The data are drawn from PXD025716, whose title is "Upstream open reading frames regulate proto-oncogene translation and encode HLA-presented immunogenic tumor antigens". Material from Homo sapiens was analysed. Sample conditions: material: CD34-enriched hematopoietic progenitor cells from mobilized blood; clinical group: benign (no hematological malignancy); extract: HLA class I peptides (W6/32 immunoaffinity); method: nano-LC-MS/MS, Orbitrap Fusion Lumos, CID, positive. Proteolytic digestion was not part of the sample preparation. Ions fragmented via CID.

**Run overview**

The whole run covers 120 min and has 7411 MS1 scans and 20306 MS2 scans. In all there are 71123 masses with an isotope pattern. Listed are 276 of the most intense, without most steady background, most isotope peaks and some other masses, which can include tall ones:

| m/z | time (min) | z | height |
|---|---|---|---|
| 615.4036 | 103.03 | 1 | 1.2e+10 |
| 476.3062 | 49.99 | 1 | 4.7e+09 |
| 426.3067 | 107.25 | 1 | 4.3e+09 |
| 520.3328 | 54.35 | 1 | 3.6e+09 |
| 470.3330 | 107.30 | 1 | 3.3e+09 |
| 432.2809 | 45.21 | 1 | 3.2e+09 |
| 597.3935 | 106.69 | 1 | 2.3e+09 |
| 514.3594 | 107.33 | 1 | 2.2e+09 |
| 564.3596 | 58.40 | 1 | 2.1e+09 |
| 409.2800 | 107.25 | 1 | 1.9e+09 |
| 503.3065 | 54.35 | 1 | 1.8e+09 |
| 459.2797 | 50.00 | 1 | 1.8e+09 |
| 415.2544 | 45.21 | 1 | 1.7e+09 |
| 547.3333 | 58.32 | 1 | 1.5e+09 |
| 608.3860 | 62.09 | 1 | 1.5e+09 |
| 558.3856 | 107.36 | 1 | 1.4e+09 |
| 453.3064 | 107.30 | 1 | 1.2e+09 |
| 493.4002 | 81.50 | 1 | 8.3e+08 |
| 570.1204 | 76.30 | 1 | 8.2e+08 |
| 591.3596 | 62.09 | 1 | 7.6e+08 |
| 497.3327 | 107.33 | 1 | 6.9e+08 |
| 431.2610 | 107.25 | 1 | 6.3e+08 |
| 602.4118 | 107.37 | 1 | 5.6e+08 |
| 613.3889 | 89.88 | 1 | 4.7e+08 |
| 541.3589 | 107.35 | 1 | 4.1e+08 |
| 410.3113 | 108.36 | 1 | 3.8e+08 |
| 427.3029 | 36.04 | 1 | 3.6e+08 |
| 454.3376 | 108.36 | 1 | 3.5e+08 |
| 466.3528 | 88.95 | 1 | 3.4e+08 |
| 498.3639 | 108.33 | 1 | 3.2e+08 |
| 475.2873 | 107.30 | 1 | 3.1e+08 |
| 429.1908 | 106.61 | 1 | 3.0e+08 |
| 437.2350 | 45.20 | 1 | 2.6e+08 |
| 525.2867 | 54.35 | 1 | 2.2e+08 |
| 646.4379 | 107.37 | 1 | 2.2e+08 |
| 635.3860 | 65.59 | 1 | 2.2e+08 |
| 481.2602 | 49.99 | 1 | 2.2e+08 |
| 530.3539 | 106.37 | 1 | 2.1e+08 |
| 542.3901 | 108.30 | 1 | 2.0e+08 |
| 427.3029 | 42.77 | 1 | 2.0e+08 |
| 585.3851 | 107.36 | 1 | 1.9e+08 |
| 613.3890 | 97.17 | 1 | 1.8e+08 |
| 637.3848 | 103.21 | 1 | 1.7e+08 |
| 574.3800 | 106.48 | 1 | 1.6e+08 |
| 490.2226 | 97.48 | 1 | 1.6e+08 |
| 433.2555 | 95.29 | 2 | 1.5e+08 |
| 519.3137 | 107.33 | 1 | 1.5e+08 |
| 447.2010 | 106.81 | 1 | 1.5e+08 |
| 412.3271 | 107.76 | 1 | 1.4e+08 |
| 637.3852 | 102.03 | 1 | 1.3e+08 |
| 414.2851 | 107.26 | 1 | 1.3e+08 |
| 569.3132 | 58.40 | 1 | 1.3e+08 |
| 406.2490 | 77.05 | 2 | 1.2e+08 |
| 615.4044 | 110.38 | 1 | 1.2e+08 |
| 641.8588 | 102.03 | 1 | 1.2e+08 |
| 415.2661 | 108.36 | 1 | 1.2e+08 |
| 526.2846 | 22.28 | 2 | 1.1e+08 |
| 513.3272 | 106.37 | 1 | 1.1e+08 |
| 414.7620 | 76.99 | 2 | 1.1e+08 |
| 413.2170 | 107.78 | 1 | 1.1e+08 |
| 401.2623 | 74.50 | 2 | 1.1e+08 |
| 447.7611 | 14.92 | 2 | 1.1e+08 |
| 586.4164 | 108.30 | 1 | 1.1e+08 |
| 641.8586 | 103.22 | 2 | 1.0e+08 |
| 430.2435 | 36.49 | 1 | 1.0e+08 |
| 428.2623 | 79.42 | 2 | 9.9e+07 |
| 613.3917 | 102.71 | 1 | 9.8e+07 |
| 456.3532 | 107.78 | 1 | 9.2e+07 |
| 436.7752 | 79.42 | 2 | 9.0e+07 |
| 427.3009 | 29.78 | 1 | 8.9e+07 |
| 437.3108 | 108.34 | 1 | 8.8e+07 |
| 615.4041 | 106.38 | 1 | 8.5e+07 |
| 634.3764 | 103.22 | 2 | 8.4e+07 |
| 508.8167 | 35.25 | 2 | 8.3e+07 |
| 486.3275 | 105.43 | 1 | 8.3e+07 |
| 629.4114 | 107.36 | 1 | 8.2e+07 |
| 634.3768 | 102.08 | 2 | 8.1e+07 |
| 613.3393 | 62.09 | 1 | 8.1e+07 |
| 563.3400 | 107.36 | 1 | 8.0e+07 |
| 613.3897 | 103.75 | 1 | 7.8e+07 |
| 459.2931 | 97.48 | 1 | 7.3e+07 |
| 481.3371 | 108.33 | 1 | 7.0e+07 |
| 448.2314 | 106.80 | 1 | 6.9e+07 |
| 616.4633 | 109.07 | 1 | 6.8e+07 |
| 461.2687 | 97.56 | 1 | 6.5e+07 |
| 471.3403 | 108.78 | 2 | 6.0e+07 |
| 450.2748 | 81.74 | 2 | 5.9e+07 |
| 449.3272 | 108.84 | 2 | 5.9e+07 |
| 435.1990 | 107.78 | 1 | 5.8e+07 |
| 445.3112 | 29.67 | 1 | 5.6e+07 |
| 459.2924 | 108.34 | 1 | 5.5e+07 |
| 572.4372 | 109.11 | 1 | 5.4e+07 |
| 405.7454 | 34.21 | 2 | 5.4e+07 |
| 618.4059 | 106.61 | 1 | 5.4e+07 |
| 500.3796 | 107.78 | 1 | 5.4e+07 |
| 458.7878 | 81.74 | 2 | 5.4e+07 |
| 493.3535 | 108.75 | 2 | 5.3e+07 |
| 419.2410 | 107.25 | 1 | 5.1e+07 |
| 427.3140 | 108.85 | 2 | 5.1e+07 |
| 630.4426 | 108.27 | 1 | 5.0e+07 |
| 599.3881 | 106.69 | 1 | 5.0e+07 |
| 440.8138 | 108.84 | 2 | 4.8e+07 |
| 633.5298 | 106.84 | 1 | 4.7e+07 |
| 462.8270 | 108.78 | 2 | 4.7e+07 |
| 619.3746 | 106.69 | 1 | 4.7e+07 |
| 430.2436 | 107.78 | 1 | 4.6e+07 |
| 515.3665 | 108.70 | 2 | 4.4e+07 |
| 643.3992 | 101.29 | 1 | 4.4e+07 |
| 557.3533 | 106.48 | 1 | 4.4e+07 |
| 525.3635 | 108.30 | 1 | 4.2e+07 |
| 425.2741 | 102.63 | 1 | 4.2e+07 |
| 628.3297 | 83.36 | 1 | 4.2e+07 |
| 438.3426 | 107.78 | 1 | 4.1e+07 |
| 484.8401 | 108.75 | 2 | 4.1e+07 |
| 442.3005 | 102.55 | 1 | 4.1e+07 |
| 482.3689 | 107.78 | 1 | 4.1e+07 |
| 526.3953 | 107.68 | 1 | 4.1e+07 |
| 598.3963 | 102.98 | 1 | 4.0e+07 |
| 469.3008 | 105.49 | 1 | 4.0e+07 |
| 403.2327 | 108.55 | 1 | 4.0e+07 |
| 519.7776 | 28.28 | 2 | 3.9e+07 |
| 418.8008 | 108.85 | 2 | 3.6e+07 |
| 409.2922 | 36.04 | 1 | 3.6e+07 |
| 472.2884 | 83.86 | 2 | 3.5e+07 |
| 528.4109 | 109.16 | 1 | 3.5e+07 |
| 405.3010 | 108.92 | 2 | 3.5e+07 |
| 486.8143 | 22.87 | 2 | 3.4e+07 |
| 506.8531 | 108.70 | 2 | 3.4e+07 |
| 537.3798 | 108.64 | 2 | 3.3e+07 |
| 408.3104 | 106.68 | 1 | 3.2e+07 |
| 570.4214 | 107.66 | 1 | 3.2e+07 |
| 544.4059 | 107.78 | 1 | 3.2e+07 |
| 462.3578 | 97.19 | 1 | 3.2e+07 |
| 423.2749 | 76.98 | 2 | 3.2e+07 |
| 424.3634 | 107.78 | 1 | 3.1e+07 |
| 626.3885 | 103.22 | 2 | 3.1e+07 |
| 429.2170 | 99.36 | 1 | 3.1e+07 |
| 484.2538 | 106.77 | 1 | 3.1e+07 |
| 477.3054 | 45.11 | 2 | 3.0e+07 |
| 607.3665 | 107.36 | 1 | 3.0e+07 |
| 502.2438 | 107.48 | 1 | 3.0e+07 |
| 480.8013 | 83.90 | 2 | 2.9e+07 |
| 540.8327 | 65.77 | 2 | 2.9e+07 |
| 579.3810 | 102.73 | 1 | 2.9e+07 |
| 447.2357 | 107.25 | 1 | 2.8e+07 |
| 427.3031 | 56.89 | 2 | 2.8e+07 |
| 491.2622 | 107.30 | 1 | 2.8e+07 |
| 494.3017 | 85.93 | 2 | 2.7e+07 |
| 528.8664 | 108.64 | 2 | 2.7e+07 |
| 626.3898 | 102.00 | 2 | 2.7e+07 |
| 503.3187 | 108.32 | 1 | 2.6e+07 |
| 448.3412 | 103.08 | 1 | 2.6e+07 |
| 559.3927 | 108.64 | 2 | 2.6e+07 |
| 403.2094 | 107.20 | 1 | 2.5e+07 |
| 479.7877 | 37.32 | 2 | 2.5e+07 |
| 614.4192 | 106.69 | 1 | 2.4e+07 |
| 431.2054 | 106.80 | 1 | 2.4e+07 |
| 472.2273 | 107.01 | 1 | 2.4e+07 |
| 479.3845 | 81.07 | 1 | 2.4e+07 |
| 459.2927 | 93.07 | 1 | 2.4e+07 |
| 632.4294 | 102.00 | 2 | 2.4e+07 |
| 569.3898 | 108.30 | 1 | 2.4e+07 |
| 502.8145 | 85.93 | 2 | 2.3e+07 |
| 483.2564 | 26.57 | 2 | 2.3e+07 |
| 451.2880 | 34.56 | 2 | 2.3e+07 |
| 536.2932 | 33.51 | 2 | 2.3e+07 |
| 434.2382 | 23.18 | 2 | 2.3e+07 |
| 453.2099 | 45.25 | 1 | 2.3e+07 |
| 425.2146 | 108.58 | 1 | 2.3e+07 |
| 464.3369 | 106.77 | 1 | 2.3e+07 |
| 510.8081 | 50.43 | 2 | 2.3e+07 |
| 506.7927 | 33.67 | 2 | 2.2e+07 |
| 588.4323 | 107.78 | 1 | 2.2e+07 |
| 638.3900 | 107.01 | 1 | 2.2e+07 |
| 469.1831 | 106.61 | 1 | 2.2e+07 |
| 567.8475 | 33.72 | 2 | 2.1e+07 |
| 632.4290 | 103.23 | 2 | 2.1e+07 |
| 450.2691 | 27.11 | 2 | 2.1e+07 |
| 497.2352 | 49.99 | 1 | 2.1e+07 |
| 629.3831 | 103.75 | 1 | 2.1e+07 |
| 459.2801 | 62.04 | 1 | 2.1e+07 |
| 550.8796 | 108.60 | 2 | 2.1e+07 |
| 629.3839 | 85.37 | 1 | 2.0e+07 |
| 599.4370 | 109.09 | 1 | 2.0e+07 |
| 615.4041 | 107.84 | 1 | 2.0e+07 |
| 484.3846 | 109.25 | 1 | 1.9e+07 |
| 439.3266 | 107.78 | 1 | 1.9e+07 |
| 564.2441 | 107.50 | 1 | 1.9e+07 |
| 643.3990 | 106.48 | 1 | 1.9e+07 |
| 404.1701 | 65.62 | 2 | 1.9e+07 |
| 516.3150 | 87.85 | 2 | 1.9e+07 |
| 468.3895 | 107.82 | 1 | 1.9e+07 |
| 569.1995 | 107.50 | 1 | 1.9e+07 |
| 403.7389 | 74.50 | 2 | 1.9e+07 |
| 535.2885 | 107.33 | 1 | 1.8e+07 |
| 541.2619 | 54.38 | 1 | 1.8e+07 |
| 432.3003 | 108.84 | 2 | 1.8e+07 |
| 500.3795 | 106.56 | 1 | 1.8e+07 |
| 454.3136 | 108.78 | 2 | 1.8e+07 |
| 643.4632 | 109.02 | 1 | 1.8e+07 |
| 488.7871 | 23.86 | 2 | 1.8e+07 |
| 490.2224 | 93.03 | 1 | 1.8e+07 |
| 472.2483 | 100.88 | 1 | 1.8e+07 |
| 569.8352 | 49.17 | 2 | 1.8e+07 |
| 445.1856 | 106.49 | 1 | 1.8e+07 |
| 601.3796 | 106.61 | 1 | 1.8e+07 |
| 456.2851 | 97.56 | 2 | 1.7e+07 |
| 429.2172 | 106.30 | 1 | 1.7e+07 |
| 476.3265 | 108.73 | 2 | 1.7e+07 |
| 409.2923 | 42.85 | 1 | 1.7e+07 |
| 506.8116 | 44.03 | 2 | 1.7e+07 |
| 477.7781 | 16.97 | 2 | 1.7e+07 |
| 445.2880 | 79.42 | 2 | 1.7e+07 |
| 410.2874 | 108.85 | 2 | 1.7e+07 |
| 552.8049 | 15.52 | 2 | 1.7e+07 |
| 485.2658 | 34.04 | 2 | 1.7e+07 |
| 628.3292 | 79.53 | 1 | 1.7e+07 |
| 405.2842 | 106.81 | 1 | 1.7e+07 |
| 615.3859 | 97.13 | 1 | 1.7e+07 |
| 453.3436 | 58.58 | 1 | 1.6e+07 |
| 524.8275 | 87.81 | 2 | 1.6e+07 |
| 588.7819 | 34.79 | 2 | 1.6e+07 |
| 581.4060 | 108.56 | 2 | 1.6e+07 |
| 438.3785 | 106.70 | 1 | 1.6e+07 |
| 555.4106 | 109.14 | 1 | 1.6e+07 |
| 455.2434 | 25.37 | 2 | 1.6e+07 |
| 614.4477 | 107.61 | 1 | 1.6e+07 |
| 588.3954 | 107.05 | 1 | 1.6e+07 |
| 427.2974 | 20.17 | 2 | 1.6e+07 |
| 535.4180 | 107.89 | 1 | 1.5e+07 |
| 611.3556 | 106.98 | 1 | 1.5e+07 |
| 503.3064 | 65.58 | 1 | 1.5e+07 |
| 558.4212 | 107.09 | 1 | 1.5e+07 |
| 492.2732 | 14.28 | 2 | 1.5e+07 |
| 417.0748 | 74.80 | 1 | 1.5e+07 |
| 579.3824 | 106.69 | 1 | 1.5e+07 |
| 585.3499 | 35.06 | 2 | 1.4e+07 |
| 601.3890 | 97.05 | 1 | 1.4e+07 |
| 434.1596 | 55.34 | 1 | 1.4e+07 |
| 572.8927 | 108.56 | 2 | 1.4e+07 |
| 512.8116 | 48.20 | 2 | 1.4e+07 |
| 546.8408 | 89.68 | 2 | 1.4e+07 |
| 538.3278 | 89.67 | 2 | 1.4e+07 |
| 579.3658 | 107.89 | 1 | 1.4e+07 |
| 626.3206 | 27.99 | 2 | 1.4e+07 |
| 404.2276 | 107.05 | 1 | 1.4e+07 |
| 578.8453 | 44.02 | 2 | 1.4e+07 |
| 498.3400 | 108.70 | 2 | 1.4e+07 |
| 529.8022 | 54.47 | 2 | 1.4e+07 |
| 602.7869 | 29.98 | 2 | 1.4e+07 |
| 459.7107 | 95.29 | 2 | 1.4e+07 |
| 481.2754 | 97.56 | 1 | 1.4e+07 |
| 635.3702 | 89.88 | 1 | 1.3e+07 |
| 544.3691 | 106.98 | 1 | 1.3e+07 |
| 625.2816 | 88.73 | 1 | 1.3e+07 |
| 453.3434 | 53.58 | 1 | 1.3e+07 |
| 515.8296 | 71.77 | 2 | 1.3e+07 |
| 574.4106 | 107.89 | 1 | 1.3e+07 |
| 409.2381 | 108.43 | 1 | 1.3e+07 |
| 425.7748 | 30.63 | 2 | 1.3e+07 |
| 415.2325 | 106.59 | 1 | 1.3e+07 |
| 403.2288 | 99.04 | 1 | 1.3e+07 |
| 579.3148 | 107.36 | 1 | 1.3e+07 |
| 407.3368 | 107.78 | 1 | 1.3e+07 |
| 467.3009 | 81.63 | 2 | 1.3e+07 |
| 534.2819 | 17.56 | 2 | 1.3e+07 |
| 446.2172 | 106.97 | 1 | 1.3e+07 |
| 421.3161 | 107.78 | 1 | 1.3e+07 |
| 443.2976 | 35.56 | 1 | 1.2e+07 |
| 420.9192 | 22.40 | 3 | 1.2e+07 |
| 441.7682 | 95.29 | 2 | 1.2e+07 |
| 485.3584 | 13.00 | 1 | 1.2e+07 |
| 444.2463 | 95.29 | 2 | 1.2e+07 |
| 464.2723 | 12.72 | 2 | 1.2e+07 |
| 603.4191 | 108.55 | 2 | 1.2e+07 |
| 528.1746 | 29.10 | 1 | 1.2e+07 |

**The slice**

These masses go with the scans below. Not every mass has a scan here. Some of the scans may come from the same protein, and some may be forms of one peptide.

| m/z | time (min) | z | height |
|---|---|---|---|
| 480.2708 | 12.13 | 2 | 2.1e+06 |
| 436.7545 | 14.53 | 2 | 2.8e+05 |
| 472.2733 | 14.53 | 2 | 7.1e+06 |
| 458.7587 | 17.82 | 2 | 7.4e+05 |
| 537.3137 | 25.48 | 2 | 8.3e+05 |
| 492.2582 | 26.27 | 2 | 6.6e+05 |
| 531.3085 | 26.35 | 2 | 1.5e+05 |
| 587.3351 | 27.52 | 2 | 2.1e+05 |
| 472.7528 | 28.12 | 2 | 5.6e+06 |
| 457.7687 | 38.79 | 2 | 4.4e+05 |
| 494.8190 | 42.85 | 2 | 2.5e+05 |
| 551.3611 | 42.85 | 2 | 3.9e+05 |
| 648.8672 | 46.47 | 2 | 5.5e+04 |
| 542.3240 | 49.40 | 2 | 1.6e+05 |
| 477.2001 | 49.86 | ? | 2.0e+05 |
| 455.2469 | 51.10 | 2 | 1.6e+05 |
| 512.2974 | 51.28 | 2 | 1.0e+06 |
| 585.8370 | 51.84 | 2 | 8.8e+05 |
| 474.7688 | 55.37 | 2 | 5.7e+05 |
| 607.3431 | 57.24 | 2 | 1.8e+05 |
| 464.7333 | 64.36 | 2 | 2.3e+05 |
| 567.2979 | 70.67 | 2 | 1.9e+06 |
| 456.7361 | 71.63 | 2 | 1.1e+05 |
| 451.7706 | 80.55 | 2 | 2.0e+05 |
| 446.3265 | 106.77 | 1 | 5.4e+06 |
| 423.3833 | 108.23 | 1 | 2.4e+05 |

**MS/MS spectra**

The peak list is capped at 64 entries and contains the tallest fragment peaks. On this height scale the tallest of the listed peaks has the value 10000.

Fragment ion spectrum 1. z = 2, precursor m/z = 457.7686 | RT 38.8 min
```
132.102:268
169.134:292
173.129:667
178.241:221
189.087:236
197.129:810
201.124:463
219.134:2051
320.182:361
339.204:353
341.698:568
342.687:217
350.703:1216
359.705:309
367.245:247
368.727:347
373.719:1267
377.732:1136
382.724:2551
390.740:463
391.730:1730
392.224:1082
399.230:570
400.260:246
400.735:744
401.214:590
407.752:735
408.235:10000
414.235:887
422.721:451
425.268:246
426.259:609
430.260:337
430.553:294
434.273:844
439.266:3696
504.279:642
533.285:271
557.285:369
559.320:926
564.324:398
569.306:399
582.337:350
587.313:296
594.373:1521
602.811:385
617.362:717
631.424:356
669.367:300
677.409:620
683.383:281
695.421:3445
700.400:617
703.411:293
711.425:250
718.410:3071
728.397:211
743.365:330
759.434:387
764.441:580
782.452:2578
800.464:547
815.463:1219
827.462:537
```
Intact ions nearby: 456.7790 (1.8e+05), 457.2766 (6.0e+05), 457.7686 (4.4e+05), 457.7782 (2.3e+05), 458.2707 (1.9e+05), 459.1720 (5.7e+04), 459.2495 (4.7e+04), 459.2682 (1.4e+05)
Peak identities: [(132.102, "y1"), (169.134, "a2"), (197.129, "b2"), (350.703, "y6-H2O++"), (359.705, "y6++"), (392.224, "b7++"), (399.230, "y7-H2O++"), (408.235, "y7++"), (504.279, "y4"), (617.362, "y5"), (700.400, "y6-H2O"), (718.410, "y6"), (815.463, "y7")]
Proposed sequence: VPTLRSEL [firm, 99%]
Source protein: Microtubule-actin cross-linking factor 1, isoforms 1/2/3/4/5 (MACF1, Q9UPN3) (or a close relative)
Further peaks fit a co-eluting peptide: LPRGGLTSI, 2+, precursor 457.28. Ions: y2 219.134, y3 320.182, b3 367.245, b6 594.373, b7 695.421, y7 703.411, b8 782.452, y8 800.464

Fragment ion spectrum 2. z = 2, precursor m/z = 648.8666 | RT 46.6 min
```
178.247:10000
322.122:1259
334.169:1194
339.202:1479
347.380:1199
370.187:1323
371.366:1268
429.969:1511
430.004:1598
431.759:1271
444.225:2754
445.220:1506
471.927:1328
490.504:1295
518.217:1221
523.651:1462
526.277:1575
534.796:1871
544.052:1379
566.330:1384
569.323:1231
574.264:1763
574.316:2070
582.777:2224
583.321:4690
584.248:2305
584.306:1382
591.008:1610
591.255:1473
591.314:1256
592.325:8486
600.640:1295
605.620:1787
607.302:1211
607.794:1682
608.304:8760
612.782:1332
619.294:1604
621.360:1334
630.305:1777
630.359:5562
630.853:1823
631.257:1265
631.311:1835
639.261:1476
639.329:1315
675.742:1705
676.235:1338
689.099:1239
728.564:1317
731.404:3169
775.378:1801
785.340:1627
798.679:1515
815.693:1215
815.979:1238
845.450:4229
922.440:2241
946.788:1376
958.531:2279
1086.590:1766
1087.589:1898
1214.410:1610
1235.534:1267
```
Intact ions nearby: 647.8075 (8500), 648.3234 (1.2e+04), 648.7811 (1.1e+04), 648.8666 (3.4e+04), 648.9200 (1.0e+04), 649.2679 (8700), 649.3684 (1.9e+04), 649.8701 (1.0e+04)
Peak identities: [(339.202, "b3"), (534.796, "y10-H2O++"), (566.330, "b5"), (574.316, "b11-H2O++"), (583.321, "b11++"), (592.325, "y11++"), (630.359, "y6"), (731.404, "y7"), (845.450, "y8"), (958.531, "y9"), (1086.590, "y10"), (1087.589, "y10 iso1")]
Proposed sequence: LPQLNTPSRSAL [firm, 99%]
Source protein: CREB-binding protein (CREBBP, Q92793)

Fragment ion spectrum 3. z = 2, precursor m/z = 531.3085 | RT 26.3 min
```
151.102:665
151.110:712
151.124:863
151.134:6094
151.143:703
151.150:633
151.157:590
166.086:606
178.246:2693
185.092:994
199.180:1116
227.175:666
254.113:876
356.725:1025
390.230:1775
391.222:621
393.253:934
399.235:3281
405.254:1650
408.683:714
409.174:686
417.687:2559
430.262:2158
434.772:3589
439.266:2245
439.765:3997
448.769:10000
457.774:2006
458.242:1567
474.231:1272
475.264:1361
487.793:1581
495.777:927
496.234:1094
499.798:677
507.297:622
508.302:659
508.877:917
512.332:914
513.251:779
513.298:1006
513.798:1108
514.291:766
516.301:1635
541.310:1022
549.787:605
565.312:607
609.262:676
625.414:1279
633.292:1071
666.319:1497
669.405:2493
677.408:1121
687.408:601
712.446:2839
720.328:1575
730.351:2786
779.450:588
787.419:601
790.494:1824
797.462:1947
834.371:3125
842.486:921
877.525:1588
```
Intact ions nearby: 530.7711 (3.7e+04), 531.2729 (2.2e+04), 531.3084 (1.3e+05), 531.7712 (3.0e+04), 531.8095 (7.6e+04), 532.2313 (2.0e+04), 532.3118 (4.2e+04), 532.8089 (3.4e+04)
Peak identities: [(166.086, "y1"), (185.092, "b2"), (254.113, "b3-H2O"), (390.230, "b7-H2O++"), (399.235, "b7++"), (430.262, "y7-H2O++"), (439.266, "y7++"), (439.765, "b8-H2O++"), (448.769, "b8++"), (487.793, "y8++"), (512.332, "internal-RKQV"), (541.310, "b5"), (669.405, "b6"), (677.408, "y5"), (779.450, "b7-H2O"), (790.494, "y6"), (797.462, "b7"), (877.525, "y7")]
Proposed sequence: SPSLRKQVF [firm, 99%]
Source protein: Lysine-rich nucleolar protein 1 (KNOP1, Q1ED39)

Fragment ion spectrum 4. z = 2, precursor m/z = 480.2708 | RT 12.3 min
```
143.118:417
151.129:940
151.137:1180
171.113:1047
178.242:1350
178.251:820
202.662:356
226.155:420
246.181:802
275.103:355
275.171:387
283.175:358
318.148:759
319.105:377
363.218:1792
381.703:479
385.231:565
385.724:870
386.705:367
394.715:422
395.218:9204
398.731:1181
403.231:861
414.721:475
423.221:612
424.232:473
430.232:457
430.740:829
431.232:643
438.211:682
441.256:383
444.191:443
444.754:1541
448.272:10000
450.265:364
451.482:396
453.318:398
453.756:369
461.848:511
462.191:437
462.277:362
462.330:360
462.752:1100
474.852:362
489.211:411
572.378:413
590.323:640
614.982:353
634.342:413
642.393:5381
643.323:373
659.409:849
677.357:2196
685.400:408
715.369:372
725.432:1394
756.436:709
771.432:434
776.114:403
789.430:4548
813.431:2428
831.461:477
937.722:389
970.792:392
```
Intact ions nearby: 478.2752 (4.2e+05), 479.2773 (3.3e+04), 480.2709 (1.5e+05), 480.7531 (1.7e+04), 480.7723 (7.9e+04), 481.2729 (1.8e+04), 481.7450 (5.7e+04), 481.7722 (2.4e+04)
Peak identities: [(143.118, "a2"), (171.113, "b2"), (246.181, "y2"), (318.148, "b3"), (319.105, "internal-M(ox)GN"), (363.218, "y7-CH4SO++"), (386.705, "y7-NH3++"), (395.218, "y7++"), (444.754, "y8++"), (448.272, "p-CH4SO++"), (453.318, "y4-H2O"), (489.211, "b5"), (642.393, "y6"), (725.432, "y7-CH4SO"), (789.430, "y7"), (813.431, "b8")]
Proposed sequence: AVM(ox)GNPKVK [firm, 99%]
Source protein: Hemoglobin subunit beta (HBB, P68871) (or a close relative)

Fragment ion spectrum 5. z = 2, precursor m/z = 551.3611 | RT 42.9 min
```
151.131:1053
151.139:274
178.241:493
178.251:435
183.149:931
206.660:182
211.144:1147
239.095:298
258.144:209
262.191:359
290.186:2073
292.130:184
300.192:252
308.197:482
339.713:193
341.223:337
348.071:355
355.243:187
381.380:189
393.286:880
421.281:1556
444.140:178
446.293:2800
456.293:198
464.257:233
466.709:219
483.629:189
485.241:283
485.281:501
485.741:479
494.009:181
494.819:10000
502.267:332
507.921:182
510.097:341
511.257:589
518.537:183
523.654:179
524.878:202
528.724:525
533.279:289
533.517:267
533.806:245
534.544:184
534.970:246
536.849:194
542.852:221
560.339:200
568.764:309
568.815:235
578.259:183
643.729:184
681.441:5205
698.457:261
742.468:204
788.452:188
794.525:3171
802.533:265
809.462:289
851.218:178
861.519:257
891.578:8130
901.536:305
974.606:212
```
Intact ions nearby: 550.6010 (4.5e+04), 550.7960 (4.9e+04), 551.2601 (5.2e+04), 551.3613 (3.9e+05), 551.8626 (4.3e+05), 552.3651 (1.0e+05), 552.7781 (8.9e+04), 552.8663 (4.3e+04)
Peak identities: [(183.149, "a2"), (211.144, "b2"), (290.186, "b3-H2O"), (300.192, "y3"), (308.197, "b3"), (341.223, "y6++"), (393.286, "a4"), (421.281, "b4"), (446.293, "y8++"), (456.293, "y4"), (494.819, "y9++"), (542.852, "p-NH3++"), (681.441, "y6"), (794.525, "y7"), (802.533, "b7"), (891.578, "y8")]
Proposed sequence: LPPLPKRPAL [firm, 99%]
Source protein: Muscleblind-like protein 1 (MBNL1, Q9NR56)

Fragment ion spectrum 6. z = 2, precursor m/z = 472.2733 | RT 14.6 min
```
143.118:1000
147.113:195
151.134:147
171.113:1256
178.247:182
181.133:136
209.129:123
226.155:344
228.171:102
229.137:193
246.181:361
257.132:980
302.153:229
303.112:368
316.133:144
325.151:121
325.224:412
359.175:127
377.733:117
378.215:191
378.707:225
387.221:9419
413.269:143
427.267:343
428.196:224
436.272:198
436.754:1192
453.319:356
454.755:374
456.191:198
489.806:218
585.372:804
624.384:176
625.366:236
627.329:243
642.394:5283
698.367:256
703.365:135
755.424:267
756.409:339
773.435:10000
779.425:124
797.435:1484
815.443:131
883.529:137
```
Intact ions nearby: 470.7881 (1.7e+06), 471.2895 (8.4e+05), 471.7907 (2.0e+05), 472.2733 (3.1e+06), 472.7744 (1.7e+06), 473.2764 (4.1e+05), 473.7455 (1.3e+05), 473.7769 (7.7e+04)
Relative to scan 4, this peptide measures about 16.00 Da lighter. The peaks in common include scan 4's b2, y2 and y6. Moved by the same mass, divided by the ion's charge: that scan's b3 to 302.153, b8 to 797.435, y7 to 773.435, y7++ to 387.221, y8++ to 436.754.
Peak identities: [(143.118, "a2"), (147.113, "y1"), (171.113, "b2"), (226.155, "internal-PK"), (228.171, "y2-H2O"), (246.181, "y2"), (302.153, "b3"), (303.112, "internal-MGN"), (325.224, "internal-PKV"), (359.175, "b4"), (378.707, "y7-NH3++"), (387.221, "y7++"), (436.754, "y8++"), (453.319, "y4-H2O"), (456.191, "b5-NH3"), (585.372, "y5"), (625.366, "y6-NH3"), (642.394, "y6"), (698.367, "b7"), (756.409, "y7-NH3"), (773.435, "y7"), (779.425, "b8-H2O"), (797.435, "b8")]
Proposed sequence: AVMGNPKVK [firm, 99%]
Source protein: Hemoglobin subunit beta (HBB, P68871) (or a close relative)

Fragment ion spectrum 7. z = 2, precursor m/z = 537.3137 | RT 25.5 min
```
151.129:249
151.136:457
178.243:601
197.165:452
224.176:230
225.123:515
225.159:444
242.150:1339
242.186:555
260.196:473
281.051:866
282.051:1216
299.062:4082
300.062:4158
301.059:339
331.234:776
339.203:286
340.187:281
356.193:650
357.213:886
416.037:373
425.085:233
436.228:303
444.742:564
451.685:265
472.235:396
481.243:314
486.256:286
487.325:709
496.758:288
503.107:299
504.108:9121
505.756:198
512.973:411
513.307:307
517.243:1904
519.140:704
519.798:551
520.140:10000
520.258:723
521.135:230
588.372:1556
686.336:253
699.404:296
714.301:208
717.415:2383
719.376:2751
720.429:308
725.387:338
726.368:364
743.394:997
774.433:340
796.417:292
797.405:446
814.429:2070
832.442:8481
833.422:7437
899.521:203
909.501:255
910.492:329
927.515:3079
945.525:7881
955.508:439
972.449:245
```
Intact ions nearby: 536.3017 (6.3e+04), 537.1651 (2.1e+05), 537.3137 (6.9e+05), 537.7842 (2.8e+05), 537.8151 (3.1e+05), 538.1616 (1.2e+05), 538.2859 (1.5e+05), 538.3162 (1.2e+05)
Peak identities: [(224.176, "b2-H2O"), (225.159, "b2-NH3"), (242.186, "b2"), (260.196, "y2"), (331.234, "y3"), (339.203, "b3-H2O"), (340.187, "b3-NH3"), (357.213, "b3"), (486.256, "b4"), (487.325, "y5"), (588.372, "y6"), (699.404, "y7-H2O"), (717.415, "y7"), (725.387, "b7-H2O"), (726.368, "b7-NH3"), (743.394, "b7"), (796.417, "b8-H2O"), (797.405, "b8-NH3"), (814.429, "b8"), (832.442, "y8"), (899.521, "a9"), (909.501, "b9-H2O"), (910.492, "b9-NH3"), (927.515, "b9"), (945.525, "y9")]
Proposed sequence: KLDETGVALK [firm, 99%]
Source protein: DNA topoisomerase 2-beta (TOP2B, Q02880)

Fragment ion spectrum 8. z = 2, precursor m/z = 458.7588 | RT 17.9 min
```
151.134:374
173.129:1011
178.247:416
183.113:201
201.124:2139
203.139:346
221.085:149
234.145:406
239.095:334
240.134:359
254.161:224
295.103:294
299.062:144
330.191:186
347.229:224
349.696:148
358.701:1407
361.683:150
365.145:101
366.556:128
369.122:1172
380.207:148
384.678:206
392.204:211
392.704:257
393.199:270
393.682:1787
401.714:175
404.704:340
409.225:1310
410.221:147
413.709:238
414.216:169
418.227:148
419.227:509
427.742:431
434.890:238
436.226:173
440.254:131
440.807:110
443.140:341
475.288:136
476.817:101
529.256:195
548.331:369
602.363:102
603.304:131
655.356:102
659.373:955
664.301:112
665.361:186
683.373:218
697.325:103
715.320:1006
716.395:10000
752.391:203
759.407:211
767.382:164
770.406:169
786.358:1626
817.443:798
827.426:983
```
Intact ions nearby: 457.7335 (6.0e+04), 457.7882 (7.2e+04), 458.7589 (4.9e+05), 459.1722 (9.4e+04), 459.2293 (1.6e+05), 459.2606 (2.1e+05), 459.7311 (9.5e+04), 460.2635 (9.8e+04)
Peak identities: [(173.129, "a2"), (183.113, "b2-H2O"), (201.124, "b2"), (234.145, "y2"), (240.134, "b3-H2O"), (330.191, "y6++"), (347.229, "y3"), (349.696, "y7-H2O++"), (358.701, "y7++"), (409.225, "y8++"), (475.288, "y4"), (659.373, "y6"), (665.361, "b7-H2O"), (683.373, "b7"), (716.395, "y7"), (752.391, "b8-H2O"), (770.406, "b8"), (817.443, "y8")]
Proposed sequence: VTGPSQISK [firm, 99%]
Source protein: Microtubule-actin cross-linking factor 1, isoforms 1/2/3/4/5 (MACF1, Q9UPN3)

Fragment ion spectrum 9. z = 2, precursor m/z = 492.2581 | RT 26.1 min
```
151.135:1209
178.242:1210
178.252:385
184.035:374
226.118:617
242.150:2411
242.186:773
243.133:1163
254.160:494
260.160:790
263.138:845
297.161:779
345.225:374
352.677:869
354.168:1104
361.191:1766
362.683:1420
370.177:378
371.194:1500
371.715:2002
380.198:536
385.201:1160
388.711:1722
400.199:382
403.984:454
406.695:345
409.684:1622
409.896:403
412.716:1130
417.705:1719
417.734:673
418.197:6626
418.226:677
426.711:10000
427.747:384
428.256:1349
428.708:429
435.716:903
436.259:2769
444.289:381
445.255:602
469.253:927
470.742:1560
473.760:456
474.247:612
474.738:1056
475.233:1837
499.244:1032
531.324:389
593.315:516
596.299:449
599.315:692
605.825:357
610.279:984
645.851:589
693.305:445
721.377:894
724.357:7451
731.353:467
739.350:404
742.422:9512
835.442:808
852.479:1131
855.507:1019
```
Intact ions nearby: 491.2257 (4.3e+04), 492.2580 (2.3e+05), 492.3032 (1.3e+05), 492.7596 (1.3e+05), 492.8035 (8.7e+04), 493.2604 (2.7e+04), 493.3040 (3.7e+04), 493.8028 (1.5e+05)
Peak identities: [(226.118, "internal-PQ"), (242.150, "y2-H2O"), (243.133, "y2-NH3"), (254.160, "internal-PR"), (260.160, "y2"), (354.168, "b7-NH3++"), (362.683, "b7++"), (371.194, "y3-NH3"), (385.201, "b3"), (417.705, "b8-H2O++"), (418.197, "b8-NH3++"), (418.226, "y8-NH3++"), (426.711, "b8++"), (499.244, "b5"), (593.315, "internal-PRGGPQ"), (596.299, "b6"), (599.315, "y6"), (724.357, "b7"), (835.442, "y8-NH3"), (852.479, "y8")]
Proposed sequence: MPRGGPQQL [firm, 99%]
Source protein: RIMS-binding protein 3A (RIMBP3, Q9UFD9) (or a close relative)

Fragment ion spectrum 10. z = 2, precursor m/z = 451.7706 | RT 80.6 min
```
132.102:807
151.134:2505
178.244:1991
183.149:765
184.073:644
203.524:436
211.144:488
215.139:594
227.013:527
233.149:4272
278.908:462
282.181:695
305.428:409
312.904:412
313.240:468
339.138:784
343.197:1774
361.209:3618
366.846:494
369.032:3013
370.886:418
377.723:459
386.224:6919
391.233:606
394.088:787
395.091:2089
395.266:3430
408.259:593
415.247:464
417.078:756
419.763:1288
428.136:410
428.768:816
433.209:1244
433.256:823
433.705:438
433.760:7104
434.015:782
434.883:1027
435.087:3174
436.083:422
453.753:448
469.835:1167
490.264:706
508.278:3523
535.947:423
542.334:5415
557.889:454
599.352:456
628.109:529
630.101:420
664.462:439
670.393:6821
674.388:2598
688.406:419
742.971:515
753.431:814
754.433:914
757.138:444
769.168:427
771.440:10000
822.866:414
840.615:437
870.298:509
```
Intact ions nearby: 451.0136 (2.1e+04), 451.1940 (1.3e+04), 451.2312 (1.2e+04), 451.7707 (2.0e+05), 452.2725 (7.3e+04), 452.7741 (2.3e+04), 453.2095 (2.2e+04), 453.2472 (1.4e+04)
Peak identities: [(132.102, "y1"), (183.149, "a2"), (211.144, "b2"), (215.139, "y2-H2O"), (233.149, "y2"), (282.181, "b3"), (343.197, "y4-H2O"), (361.209, "y4"), (395.266, "b4"), (490.264, "y5-H2O"), (508.278, "y5"), (542.334, "b5"), (599.352, "b6"), (670.393, "b7"), (674.388, "y7-H2O"), (753.431, "b8-H2O"), (771.440, "b8")]
Proposed sequence: LPALFGATL [firm, 98%]
Source protein: E3 ubiquitin-protein ligase RNF167 (RNF167, Q9H6Y7)

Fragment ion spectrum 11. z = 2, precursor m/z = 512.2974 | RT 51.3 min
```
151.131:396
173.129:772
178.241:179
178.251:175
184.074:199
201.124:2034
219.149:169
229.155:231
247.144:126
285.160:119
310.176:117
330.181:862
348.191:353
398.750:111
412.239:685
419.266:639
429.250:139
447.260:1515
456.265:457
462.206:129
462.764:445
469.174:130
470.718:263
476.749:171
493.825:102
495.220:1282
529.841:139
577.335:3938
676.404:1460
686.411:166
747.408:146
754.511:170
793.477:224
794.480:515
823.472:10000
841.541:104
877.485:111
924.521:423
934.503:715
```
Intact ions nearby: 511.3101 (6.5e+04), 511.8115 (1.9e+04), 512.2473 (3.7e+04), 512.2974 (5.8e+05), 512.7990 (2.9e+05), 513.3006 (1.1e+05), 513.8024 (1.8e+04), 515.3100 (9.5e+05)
Peak identities: [(173.129, "a2"), (201.124, "b2"), (219.149, "internal-FV-CO"), (247.144, "internal-FV"), (310.176, "y2"), (330.181, "b3-H2O"), (348.191, "b3"), (412.239, "y7++"), (419.266, "a4"), (429.250, "b4-H2O"), (447.260, "b4"), (462.764, "y8++"), (577.335, "y5"), (676.404, "y6"), (823.472, "y7"), (877.485, "b8"), (924.521, "y8")]
Proposed sequence: VTFVPGLYK [firm, 99%]
Source protein: DNA topoisomerase 2-beta (TOP2B, Q02880) (or a close relative)

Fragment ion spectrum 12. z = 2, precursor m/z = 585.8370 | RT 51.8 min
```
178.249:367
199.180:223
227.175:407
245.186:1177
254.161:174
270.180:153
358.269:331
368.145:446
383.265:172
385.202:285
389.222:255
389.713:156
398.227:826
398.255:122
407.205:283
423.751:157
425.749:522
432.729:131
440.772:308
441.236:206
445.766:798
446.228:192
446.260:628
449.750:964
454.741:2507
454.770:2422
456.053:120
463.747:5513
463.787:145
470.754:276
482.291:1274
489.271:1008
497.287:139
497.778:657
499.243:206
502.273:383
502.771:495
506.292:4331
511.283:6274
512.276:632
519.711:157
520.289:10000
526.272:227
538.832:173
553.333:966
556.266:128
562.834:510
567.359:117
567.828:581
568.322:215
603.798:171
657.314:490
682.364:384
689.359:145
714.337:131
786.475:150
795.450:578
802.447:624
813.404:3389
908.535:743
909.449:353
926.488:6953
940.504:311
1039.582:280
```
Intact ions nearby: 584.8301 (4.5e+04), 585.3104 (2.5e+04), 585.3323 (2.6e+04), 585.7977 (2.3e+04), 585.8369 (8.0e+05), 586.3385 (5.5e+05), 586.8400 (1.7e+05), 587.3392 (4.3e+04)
Peak identities: [(227.175, "y2-H2O"), (245.186, "y2"), (254.161, "internal-PR"), (270.180, "internal-GVL"), (358.269, "y3"), (383.265, "internal-GVLI"), (385.202, "b3"), (407.205, "b8++"), (454.741, "b9-H2O++"), (463.747, "b9++"), (499.243, "b4"), (511.283, "b10-H2O++"), (520.289, "b10++"), (526.272, "internal-PRNGT"), (556.266, "b5"), (657.314, "b6"), (714.337, "b7"), (786.475, "y8"), (813.404, "b8"), (926.488, "b9")]
Proposed sequence: MPRNGTGVLIL [firm, 99%]
Source protein: ATP-dependent RNA helicase DDX18 (DDX18, Q9NVP1)

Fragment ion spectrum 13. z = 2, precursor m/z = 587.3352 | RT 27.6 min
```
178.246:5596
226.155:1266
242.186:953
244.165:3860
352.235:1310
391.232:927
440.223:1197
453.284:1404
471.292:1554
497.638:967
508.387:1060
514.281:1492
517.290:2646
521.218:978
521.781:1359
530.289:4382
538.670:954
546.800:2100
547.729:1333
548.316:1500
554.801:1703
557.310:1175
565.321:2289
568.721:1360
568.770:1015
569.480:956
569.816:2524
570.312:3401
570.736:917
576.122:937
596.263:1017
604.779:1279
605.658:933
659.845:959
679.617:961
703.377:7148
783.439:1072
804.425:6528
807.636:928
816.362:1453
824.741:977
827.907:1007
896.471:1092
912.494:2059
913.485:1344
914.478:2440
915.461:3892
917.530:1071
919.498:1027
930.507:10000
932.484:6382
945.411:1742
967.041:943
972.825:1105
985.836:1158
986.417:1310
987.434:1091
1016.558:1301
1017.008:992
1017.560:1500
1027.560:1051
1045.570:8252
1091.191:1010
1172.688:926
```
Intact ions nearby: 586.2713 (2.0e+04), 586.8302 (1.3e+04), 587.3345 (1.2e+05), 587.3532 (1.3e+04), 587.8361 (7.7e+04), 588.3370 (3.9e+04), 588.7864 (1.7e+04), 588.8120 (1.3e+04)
Peak identities: [(226.155, "y2-H2O"), (242.186, "b2"), (244.165, "y2"), (352.235, "b3-H2O"), (391.232, "y3"), (453.284, "b4-H2O"), (471.292, "b4"), (514.281, "b9++"), (703.377, "y6"), (783.439, "b7"), (804.425, "y7"), (912.494, "b8-H2O"), (913.485, "b8-NH3"), (914.478, "y8-H2O"), (915.461, "y8-NH3"), (930.507, "b8"), (932.484, "y8"), (1027.560, "b9"), (1045.570, "y9")]
Proposed sequence: KLQTPNTFPK [firm, 99%]
Source protein: Nucleolar and coiled-body phosphoprotein 1 (NOLC1, Q14978)

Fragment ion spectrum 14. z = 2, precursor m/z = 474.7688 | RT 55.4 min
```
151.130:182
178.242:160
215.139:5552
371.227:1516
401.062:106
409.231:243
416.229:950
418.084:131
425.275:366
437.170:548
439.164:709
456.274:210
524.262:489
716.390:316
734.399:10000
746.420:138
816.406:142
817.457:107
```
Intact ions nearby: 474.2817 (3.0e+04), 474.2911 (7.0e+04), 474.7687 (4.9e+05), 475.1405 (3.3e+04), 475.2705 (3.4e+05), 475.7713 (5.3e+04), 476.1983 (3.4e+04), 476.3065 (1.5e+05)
Peak identities: [(215.139, "y2"), (416.229, "b8++"), (425.275, "y4"), (524.262, "b5"), (716.390, "b7-H2O"), (734.399, "b7")]
Proposed sequence: HPAAFPLPV [good, 90%]
Source protein: E3 ubiquitin-protein ligase RNF167 (RNF167, Q9H6Y7)

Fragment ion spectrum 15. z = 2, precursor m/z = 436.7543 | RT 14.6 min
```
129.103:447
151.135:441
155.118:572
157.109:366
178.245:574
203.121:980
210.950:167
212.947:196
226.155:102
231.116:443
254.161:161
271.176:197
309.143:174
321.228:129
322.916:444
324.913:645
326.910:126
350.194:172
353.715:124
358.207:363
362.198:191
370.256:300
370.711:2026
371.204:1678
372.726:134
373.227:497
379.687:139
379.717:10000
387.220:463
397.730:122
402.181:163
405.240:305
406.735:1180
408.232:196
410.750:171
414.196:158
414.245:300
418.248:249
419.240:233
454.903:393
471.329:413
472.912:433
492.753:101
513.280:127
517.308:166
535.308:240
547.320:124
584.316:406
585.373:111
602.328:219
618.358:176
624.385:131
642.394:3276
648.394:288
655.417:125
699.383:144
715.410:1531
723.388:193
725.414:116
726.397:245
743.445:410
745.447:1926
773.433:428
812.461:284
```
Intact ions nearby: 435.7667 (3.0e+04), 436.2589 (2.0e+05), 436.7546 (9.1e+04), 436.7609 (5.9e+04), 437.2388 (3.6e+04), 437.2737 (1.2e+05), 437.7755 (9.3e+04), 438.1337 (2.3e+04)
Against scan 6, the neutral mass is about 71.04 Da lighter. The peaks in common include scan 6's y5, y6, y7 and y7++. Moved by the same mass: scan 6's b3 to 231.116 (b2 here), b8 to 726.397 (b7 here).
Peak identities: [(129.103, "y1-H2O"), (203.121, "a2"), (231.116, "b2"), (387.220, "y7++"), (402.181, "b4"), (471.329, "y4"), (585.373, "y5"), (642.394, "y6"), (726.397, "b7"), (773.433, "y7")]
Proposed sequence: VMGNPKVK [firm, 99%]
Source protein: Hemoglobin subunit beta (HBB, P68871) (or a close relative)

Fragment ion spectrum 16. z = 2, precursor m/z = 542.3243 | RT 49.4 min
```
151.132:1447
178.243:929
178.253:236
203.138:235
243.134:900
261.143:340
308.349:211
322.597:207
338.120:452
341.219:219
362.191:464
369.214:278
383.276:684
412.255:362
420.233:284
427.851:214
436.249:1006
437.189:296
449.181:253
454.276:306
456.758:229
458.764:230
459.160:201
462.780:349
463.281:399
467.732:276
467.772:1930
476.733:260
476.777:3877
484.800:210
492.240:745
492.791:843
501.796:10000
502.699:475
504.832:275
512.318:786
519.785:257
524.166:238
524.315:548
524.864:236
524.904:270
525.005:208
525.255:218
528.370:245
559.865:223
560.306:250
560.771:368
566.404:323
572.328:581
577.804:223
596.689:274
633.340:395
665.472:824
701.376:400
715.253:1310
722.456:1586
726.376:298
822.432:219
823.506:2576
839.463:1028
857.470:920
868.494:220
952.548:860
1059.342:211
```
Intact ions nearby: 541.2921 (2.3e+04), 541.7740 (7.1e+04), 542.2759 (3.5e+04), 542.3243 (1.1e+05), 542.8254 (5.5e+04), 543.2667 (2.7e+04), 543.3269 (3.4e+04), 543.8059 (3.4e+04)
Peak identities: [(243.134, "y2-H2O"), (261.143, "y2"), (362.191, "y3"), (383.276, "b3"), (412.255, "b7++"), (420.233, "y7-H2O++"), (467.772, "b8-H2O++"), (476.777, "b8++"), (512.318, "b4"), (572.328, "y5"), (701.376, "y6"), (722.456, "b6"), (823.506, "b7"), (839.463, "y7-H2O"), (857.470, "y7"), (952.548, "b8")]
Proposed sequence: IIREPLTEL [firm, 99%]
Source protein: Microtubule-actin cross-linking factor 1, isoforms 1/2/3/4/5 (MACF1, Q9UPN3)

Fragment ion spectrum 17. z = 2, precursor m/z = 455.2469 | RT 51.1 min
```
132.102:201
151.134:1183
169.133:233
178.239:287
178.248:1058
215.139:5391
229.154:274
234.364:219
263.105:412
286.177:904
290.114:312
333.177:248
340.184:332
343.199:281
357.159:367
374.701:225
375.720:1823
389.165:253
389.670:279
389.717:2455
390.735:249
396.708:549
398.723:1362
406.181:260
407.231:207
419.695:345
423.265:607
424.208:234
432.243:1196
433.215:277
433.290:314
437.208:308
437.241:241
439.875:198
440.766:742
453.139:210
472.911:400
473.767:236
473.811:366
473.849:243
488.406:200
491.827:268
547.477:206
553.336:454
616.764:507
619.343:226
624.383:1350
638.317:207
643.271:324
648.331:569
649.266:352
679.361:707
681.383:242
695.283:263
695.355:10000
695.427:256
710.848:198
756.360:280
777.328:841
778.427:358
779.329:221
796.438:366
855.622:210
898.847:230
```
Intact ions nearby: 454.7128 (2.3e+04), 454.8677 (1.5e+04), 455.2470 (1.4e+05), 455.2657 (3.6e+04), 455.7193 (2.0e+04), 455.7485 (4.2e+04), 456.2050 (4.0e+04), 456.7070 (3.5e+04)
Peak identities: [(215.139, "y2"), (343.199, "y3"), (357.159, "b4"), (553.336, "y5"), (681.383, "y7"), (695.355, "b7")]
Proposed sequence: MPGAPLQPV [firm, 99%]
Source protein: Muscleblind-like protein 1 (MBNL1, Q9NR56)

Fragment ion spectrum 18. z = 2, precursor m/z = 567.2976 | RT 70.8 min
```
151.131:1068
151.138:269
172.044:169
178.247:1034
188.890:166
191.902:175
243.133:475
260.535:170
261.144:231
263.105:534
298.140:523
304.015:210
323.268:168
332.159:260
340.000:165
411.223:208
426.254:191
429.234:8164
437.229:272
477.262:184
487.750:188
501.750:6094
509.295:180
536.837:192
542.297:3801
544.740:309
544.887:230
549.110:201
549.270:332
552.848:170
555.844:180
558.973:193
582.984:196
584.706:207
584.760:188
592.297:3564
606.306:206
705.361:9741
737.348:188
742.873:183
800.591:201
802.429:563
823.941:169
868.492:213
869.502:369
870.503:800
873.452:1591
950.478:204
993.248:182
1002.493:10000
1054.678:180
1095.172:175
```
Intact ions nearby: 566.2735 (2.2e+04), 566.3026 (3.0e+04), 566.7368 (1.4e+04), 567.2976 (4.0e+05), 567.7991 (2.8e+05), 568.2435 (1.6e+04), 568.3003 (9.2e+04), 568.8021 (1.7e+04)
Peak identities: [(243.133, "y2-H2O"), (261.144, "y2"), (298.140, "internal-PAE"), (332.159, "b3"), (411.223, "y4-H2O"), (429.234, "y4"), (542.297, "b5"), (592.297, "y5"), (705.361, "b6"), (873.452, "b8"), (1002.493, "b9")]
Proposed sequence: APYPLYPAEL [firm, 99%]
Source protein: RNA-binding protein with multiple splicing (RBPMS, Q93062)

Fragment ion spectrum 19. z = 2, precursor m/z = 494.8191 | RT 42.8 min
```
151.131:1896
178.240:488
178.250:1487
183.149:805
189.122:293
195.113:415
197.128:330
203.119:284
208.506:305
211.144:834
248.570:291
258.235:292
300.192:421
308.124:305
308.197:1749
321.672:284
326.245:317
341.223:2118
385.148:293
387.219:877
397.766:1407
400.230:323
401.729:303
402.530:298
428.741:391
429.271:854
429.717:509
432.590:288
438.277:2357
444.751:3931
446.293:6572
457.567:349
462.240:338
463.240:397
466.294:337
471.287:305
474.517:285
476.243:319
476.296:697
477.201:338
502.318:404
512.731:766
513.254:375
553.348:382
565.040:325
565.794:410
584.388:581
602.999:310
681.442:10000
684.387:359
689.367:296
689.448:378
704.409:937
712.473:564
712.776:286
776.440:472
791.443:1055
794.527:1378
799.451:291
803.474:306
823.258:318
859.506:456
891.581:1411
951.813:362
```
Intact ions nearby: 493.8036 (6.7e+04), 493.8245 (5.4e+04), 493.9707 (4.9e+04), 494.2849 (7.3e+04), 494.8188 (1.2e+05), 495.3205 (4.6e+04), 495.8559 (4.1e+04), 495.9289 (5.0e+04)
Relative to scan 5, this peptide measures about 113.08 Da lighter. Recurring here: scan 5's y3, y6, y6++, y7, y8 and y8++. Shifted by that mass: scan 5's b3 to 195.113 (b2 here), b4 to 308.197 (b3 here), b7 to 689.448 (b6 here).
Peak identities: [(183.149, "internal-PL-CO"), (195.113, "b2"), (211.144, "internal-PL"), (300.192, "y3"), (308.197, "b3"), (341.223, "y6++"), (397.766, "y7++"), (429.271, "b8++"), (446.293, "y8++"), (584.388, "y5"), (681.442, "y6"), (689.448, "b6"), (794.527, "y7"), (891.581, "y8")]
Proposed sequence: PPLPKRPAL [firm, 99%]
Source protein: Muscleblind-like protein 1 (MBNL1, Q9NR56)

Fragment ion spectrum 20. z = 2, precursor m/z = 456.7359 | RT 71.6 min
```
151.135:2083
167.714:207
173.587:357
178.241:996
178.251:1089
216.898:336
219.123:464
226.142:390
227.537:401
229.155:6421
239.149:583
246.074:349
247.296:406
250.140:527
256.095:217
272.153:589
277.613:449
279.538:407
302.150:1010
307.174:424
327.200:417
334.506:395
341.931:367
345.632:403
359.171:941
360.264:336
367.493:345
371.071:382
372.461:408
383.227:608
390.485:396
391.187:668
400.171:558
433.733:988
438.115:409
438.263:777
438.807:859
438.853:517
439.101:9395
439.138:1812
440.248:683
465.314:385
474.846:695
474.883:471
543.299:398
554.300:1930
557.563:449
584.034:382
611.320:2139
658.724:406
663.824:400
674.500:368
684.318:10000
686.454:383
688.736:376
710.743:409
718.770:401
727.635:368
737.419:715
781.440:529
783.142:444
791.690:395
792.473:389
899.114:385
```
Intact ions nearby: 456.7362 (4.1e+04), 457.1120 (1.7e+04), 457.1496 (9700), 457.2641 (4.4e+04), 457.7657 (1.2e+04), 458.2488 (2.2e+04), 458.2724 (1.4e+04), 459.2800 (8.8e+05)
Peak identities: [(229.155, "y2"), (302.150, "b3"), (359.171, "b4"), (554.300, "y5"), (611.320, "y6"), (684.318, "b7")]
Proposed sequence: GPFGPPMPL [good, 90%]
Source protein: Phosphatidylinositol 3,4,5-trisphosphate 5-phosphatase 1 (INPP5D, Q92835)

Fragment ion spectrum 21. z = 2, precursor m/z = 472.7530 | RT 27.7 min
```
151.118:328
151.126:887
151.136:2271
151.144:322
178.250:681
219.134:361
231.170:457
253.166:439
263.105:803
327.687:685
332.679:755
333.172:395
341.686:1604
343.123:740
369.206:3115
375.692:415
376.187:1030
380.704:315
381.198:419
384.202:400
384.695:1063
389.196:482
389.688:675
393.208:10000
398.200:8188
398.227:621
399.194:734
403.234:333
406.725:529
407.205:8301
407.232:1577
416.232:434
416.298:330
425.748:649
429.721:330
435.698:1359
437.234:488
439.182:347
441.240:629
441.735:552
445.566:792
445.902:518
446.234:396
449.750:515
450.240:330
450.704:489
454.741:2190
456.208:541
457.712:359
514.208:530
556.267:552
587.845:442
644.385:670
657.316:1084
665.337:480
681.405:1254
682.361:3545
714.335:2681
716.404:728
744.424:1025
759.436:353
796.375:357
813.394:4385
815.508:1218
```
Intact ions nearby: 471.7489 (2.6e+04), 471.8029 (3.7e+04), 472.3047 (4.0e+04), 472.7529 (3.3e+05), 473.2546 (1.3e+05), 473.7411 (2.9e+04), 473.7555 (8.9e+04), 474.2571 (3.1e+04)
Relative to scan 12, the neutral mass is about 226.17 Da lighter. Shared peaks include that scan's b5, b6, b7 and b8++.
Peak identities: [(231.170, "y2"), (398.200, "b8-H2O++"), (398.227, "y8-H2O++"), (407.205, "b8++"), (407.232, "y8++"), (556.267, "b5"), (657.316, "b6"), (714.335, "b7"), (716.404, "y7"), (796.375, "b8-NH3")]
Proposed sequence: MPRNGTGVL [firm, 99%]
Source protein: ATP-dependent RNA helicase DDX18 (DDX18, Q9NVP1)

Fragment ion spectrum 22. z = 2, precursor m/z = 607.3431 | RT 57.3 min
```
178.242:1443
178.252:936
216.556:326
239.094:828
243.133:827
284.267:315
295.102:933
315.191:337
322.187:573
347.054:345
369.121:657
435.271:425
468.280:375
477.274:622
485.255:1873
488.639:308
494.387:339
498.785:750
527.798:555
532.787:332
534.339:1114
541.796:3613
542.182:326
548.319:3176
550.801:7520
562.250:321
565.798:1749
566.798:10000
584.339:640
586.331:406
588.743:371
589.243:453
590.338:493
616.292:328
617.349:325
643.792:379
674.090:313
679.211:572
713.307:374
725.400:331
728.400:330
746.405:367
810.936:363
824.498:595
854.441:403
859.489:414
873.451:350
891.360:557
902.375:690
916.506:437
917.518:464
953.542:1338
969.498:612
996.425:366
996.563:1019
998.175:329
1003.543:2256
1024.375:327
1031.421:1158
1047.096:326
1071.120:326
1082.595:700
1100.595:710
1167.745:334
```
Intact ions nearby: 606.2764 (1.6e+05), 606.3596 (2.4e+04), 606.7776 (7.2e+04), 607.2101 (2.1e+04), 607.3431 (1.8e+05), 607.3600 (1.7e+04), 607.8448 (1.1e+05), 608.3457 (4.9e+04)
Peak identities: [(243.133, "y2-H2O"), (468.280, "b5"), (477.274, "b9++"), (532.787, "b10-H2O++"), (541.796, "b10++"), (550.801, "y10++"), (728.400, "y6-H2O"), (746.405, "y6"), (824.498, "b8"), (859.489, "y7"), (916.506, "y8"), (953.542, "b9"), (1003.543, "y9"), (1100.595, "y10")]
Proposed sequence: IPSGIRSLEEL [firm, 99%]
Source protein: Echinoderm microtubule-associated protein-like 3 (EML3, Q32P44)

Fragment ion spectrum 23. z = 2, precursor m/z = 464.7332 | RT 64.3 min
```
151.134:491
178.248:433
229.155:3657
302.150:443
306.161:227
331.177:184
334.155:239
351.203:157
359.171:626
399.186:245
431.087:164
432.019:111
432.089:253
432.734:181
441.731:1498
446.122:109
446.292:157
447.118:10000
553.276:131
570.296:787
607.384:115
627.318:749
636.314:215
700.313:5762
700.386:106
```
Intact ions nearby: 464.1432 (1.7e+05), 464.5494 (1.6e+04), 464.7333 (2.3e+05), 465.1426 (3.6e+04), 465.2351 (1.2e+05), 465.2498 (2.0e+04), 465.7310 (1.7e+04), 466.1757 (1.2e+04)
Against scan 20, the neutral mass is about 15.99 Da heavier. Recurring here: that scan's b3, b4 and y2. Shifted by that mass: scan 20's b7 to 700.313, y5 to 570.296, y6 to 627.318.
Peak identities: [(229.155, "y2"), (302.150, "b3"), (331.177, "a4"), (359.171, "b4"), (432.734, "p-CH4SO++"), (553.276, "b6"), (570.296, "y5"), (627.318, "y6"), (636.314, "b7-CH4SO"), (700.313, "b7")]
Proposed sequence: GPFGPPM(ox)PL [firm, 99%]
Source protein: Phosphatidylinositol 3,4,5-trisphosphate 5-phosphatase 1 (INPP5D, Q92835)

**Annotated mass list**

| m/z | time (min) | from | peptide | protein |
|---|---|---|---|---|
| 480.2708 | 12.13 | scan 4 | AVM(ox)GNPKVK | HBB (or a close relative) |
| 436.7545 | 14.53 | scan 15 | VMGNPKVK | HBB (or a close relative) |
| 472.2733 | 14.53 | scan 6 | AVMGNPKVK | HBB (or a close relative) |
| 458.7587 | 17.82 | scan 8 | VTGPSQISK | MACF1 |
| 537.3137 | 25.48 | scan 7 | KLDETGVALK | TOP2B |
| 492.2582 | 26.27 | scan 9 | MPRGGPQQL | RIMBP3 (or a close relative) |
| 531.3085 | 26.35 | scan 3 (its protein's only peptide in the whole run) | SPSLRKQVF | KNOP1 (rests on one peptide) |
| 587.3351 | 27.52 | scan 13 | KLQTPNTFPK | NOLC1 |
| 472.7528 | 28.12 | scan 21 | MPRNGTGVL | DDX18 |
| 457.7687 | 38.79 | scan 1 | VPTLRSEL | MACF1 (or a close relative) |
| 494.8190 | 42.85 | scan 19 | PPLPKRPAL | MBNL1 |
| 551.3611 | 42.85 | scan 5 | LPPLPKRPAL | MBNL1 |
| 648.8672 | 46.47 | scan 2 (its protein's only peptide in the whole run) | LPQLNTPSRSAL | CREBBP (rests on one peptide) |
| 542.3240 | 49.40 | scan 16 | IIREPLTEL | MACF1 |
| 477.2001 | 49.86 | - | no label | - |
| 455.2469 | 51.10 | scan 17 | MPGAPLQPV | MBNL1 |
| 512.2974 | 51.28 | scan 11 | VTFVPGLYK | TOP2B (or a close relative) |
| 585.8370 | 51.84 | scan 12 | MPRNGTGVLIL | DDX18 |
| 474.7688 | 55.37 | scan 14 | HPAAFPLPV | RNF167 |
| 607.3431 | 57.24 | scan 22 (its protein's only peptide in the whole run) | IPSGIRSLEEL | EML3 (rests on one peptide) |
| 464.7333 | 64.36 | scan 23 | GPFGPPM(ox)PL | INPP5D |
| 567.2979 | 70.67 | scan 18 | APYPLYPAEL | RBPMS |
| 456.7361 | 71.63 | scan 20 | GPFGPPMPL | INPP5D |
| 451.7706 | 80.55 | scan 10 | LPALFGATL | RNF167 |
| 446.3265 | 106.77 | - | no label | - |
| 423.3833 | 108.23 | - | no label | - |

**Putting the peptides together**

- Scans 1, 8 and 16: 3 peptides of Microtubule-actin cross-linking factor 1, isoforms 1/2/3/4/5 (MACF1, Q9UPN3). These scans cover residues 1128-1135, 3128-3136 and 6192-6200 of its 7388 residues. 1 of the peptides could also come from a close relative.
- Scans 4, 6 and 15: 2 peptides of Hemoglobin subunit beta (HBB, P68871). These scans cover residues 54-62 of its 147 residues. Each could also come from a close relative.
- Scans 5, 17 and 19: 3 peptides of Muscleblind-like protein 1 (MBNL1, Q9NR56). These scans cover residues 107-115 and 294-303 of its 388 residues.
- Scans 7 and 11: 2 peptides of DNA topoisomerase 2-beta (TOP2B, Q02880). These scans cover residues 96-104 and 299-308 of its 1626 residues. 1 of the peptides could also come from a close relative.
- Scans 10 and 14: 2 peptides of E3 ubiquitin-protein ligase RNF167 (RNF167, Q9H6Y7). These scans cover residues 2-10 and 41-49 of its 350 residues.
- Scans 12 and 21: 2 peptides of ATP-dependent RNA helicase DDX18 (DDX18, Q9NVP1). These scans cover residues 247-257 of its 670 residues.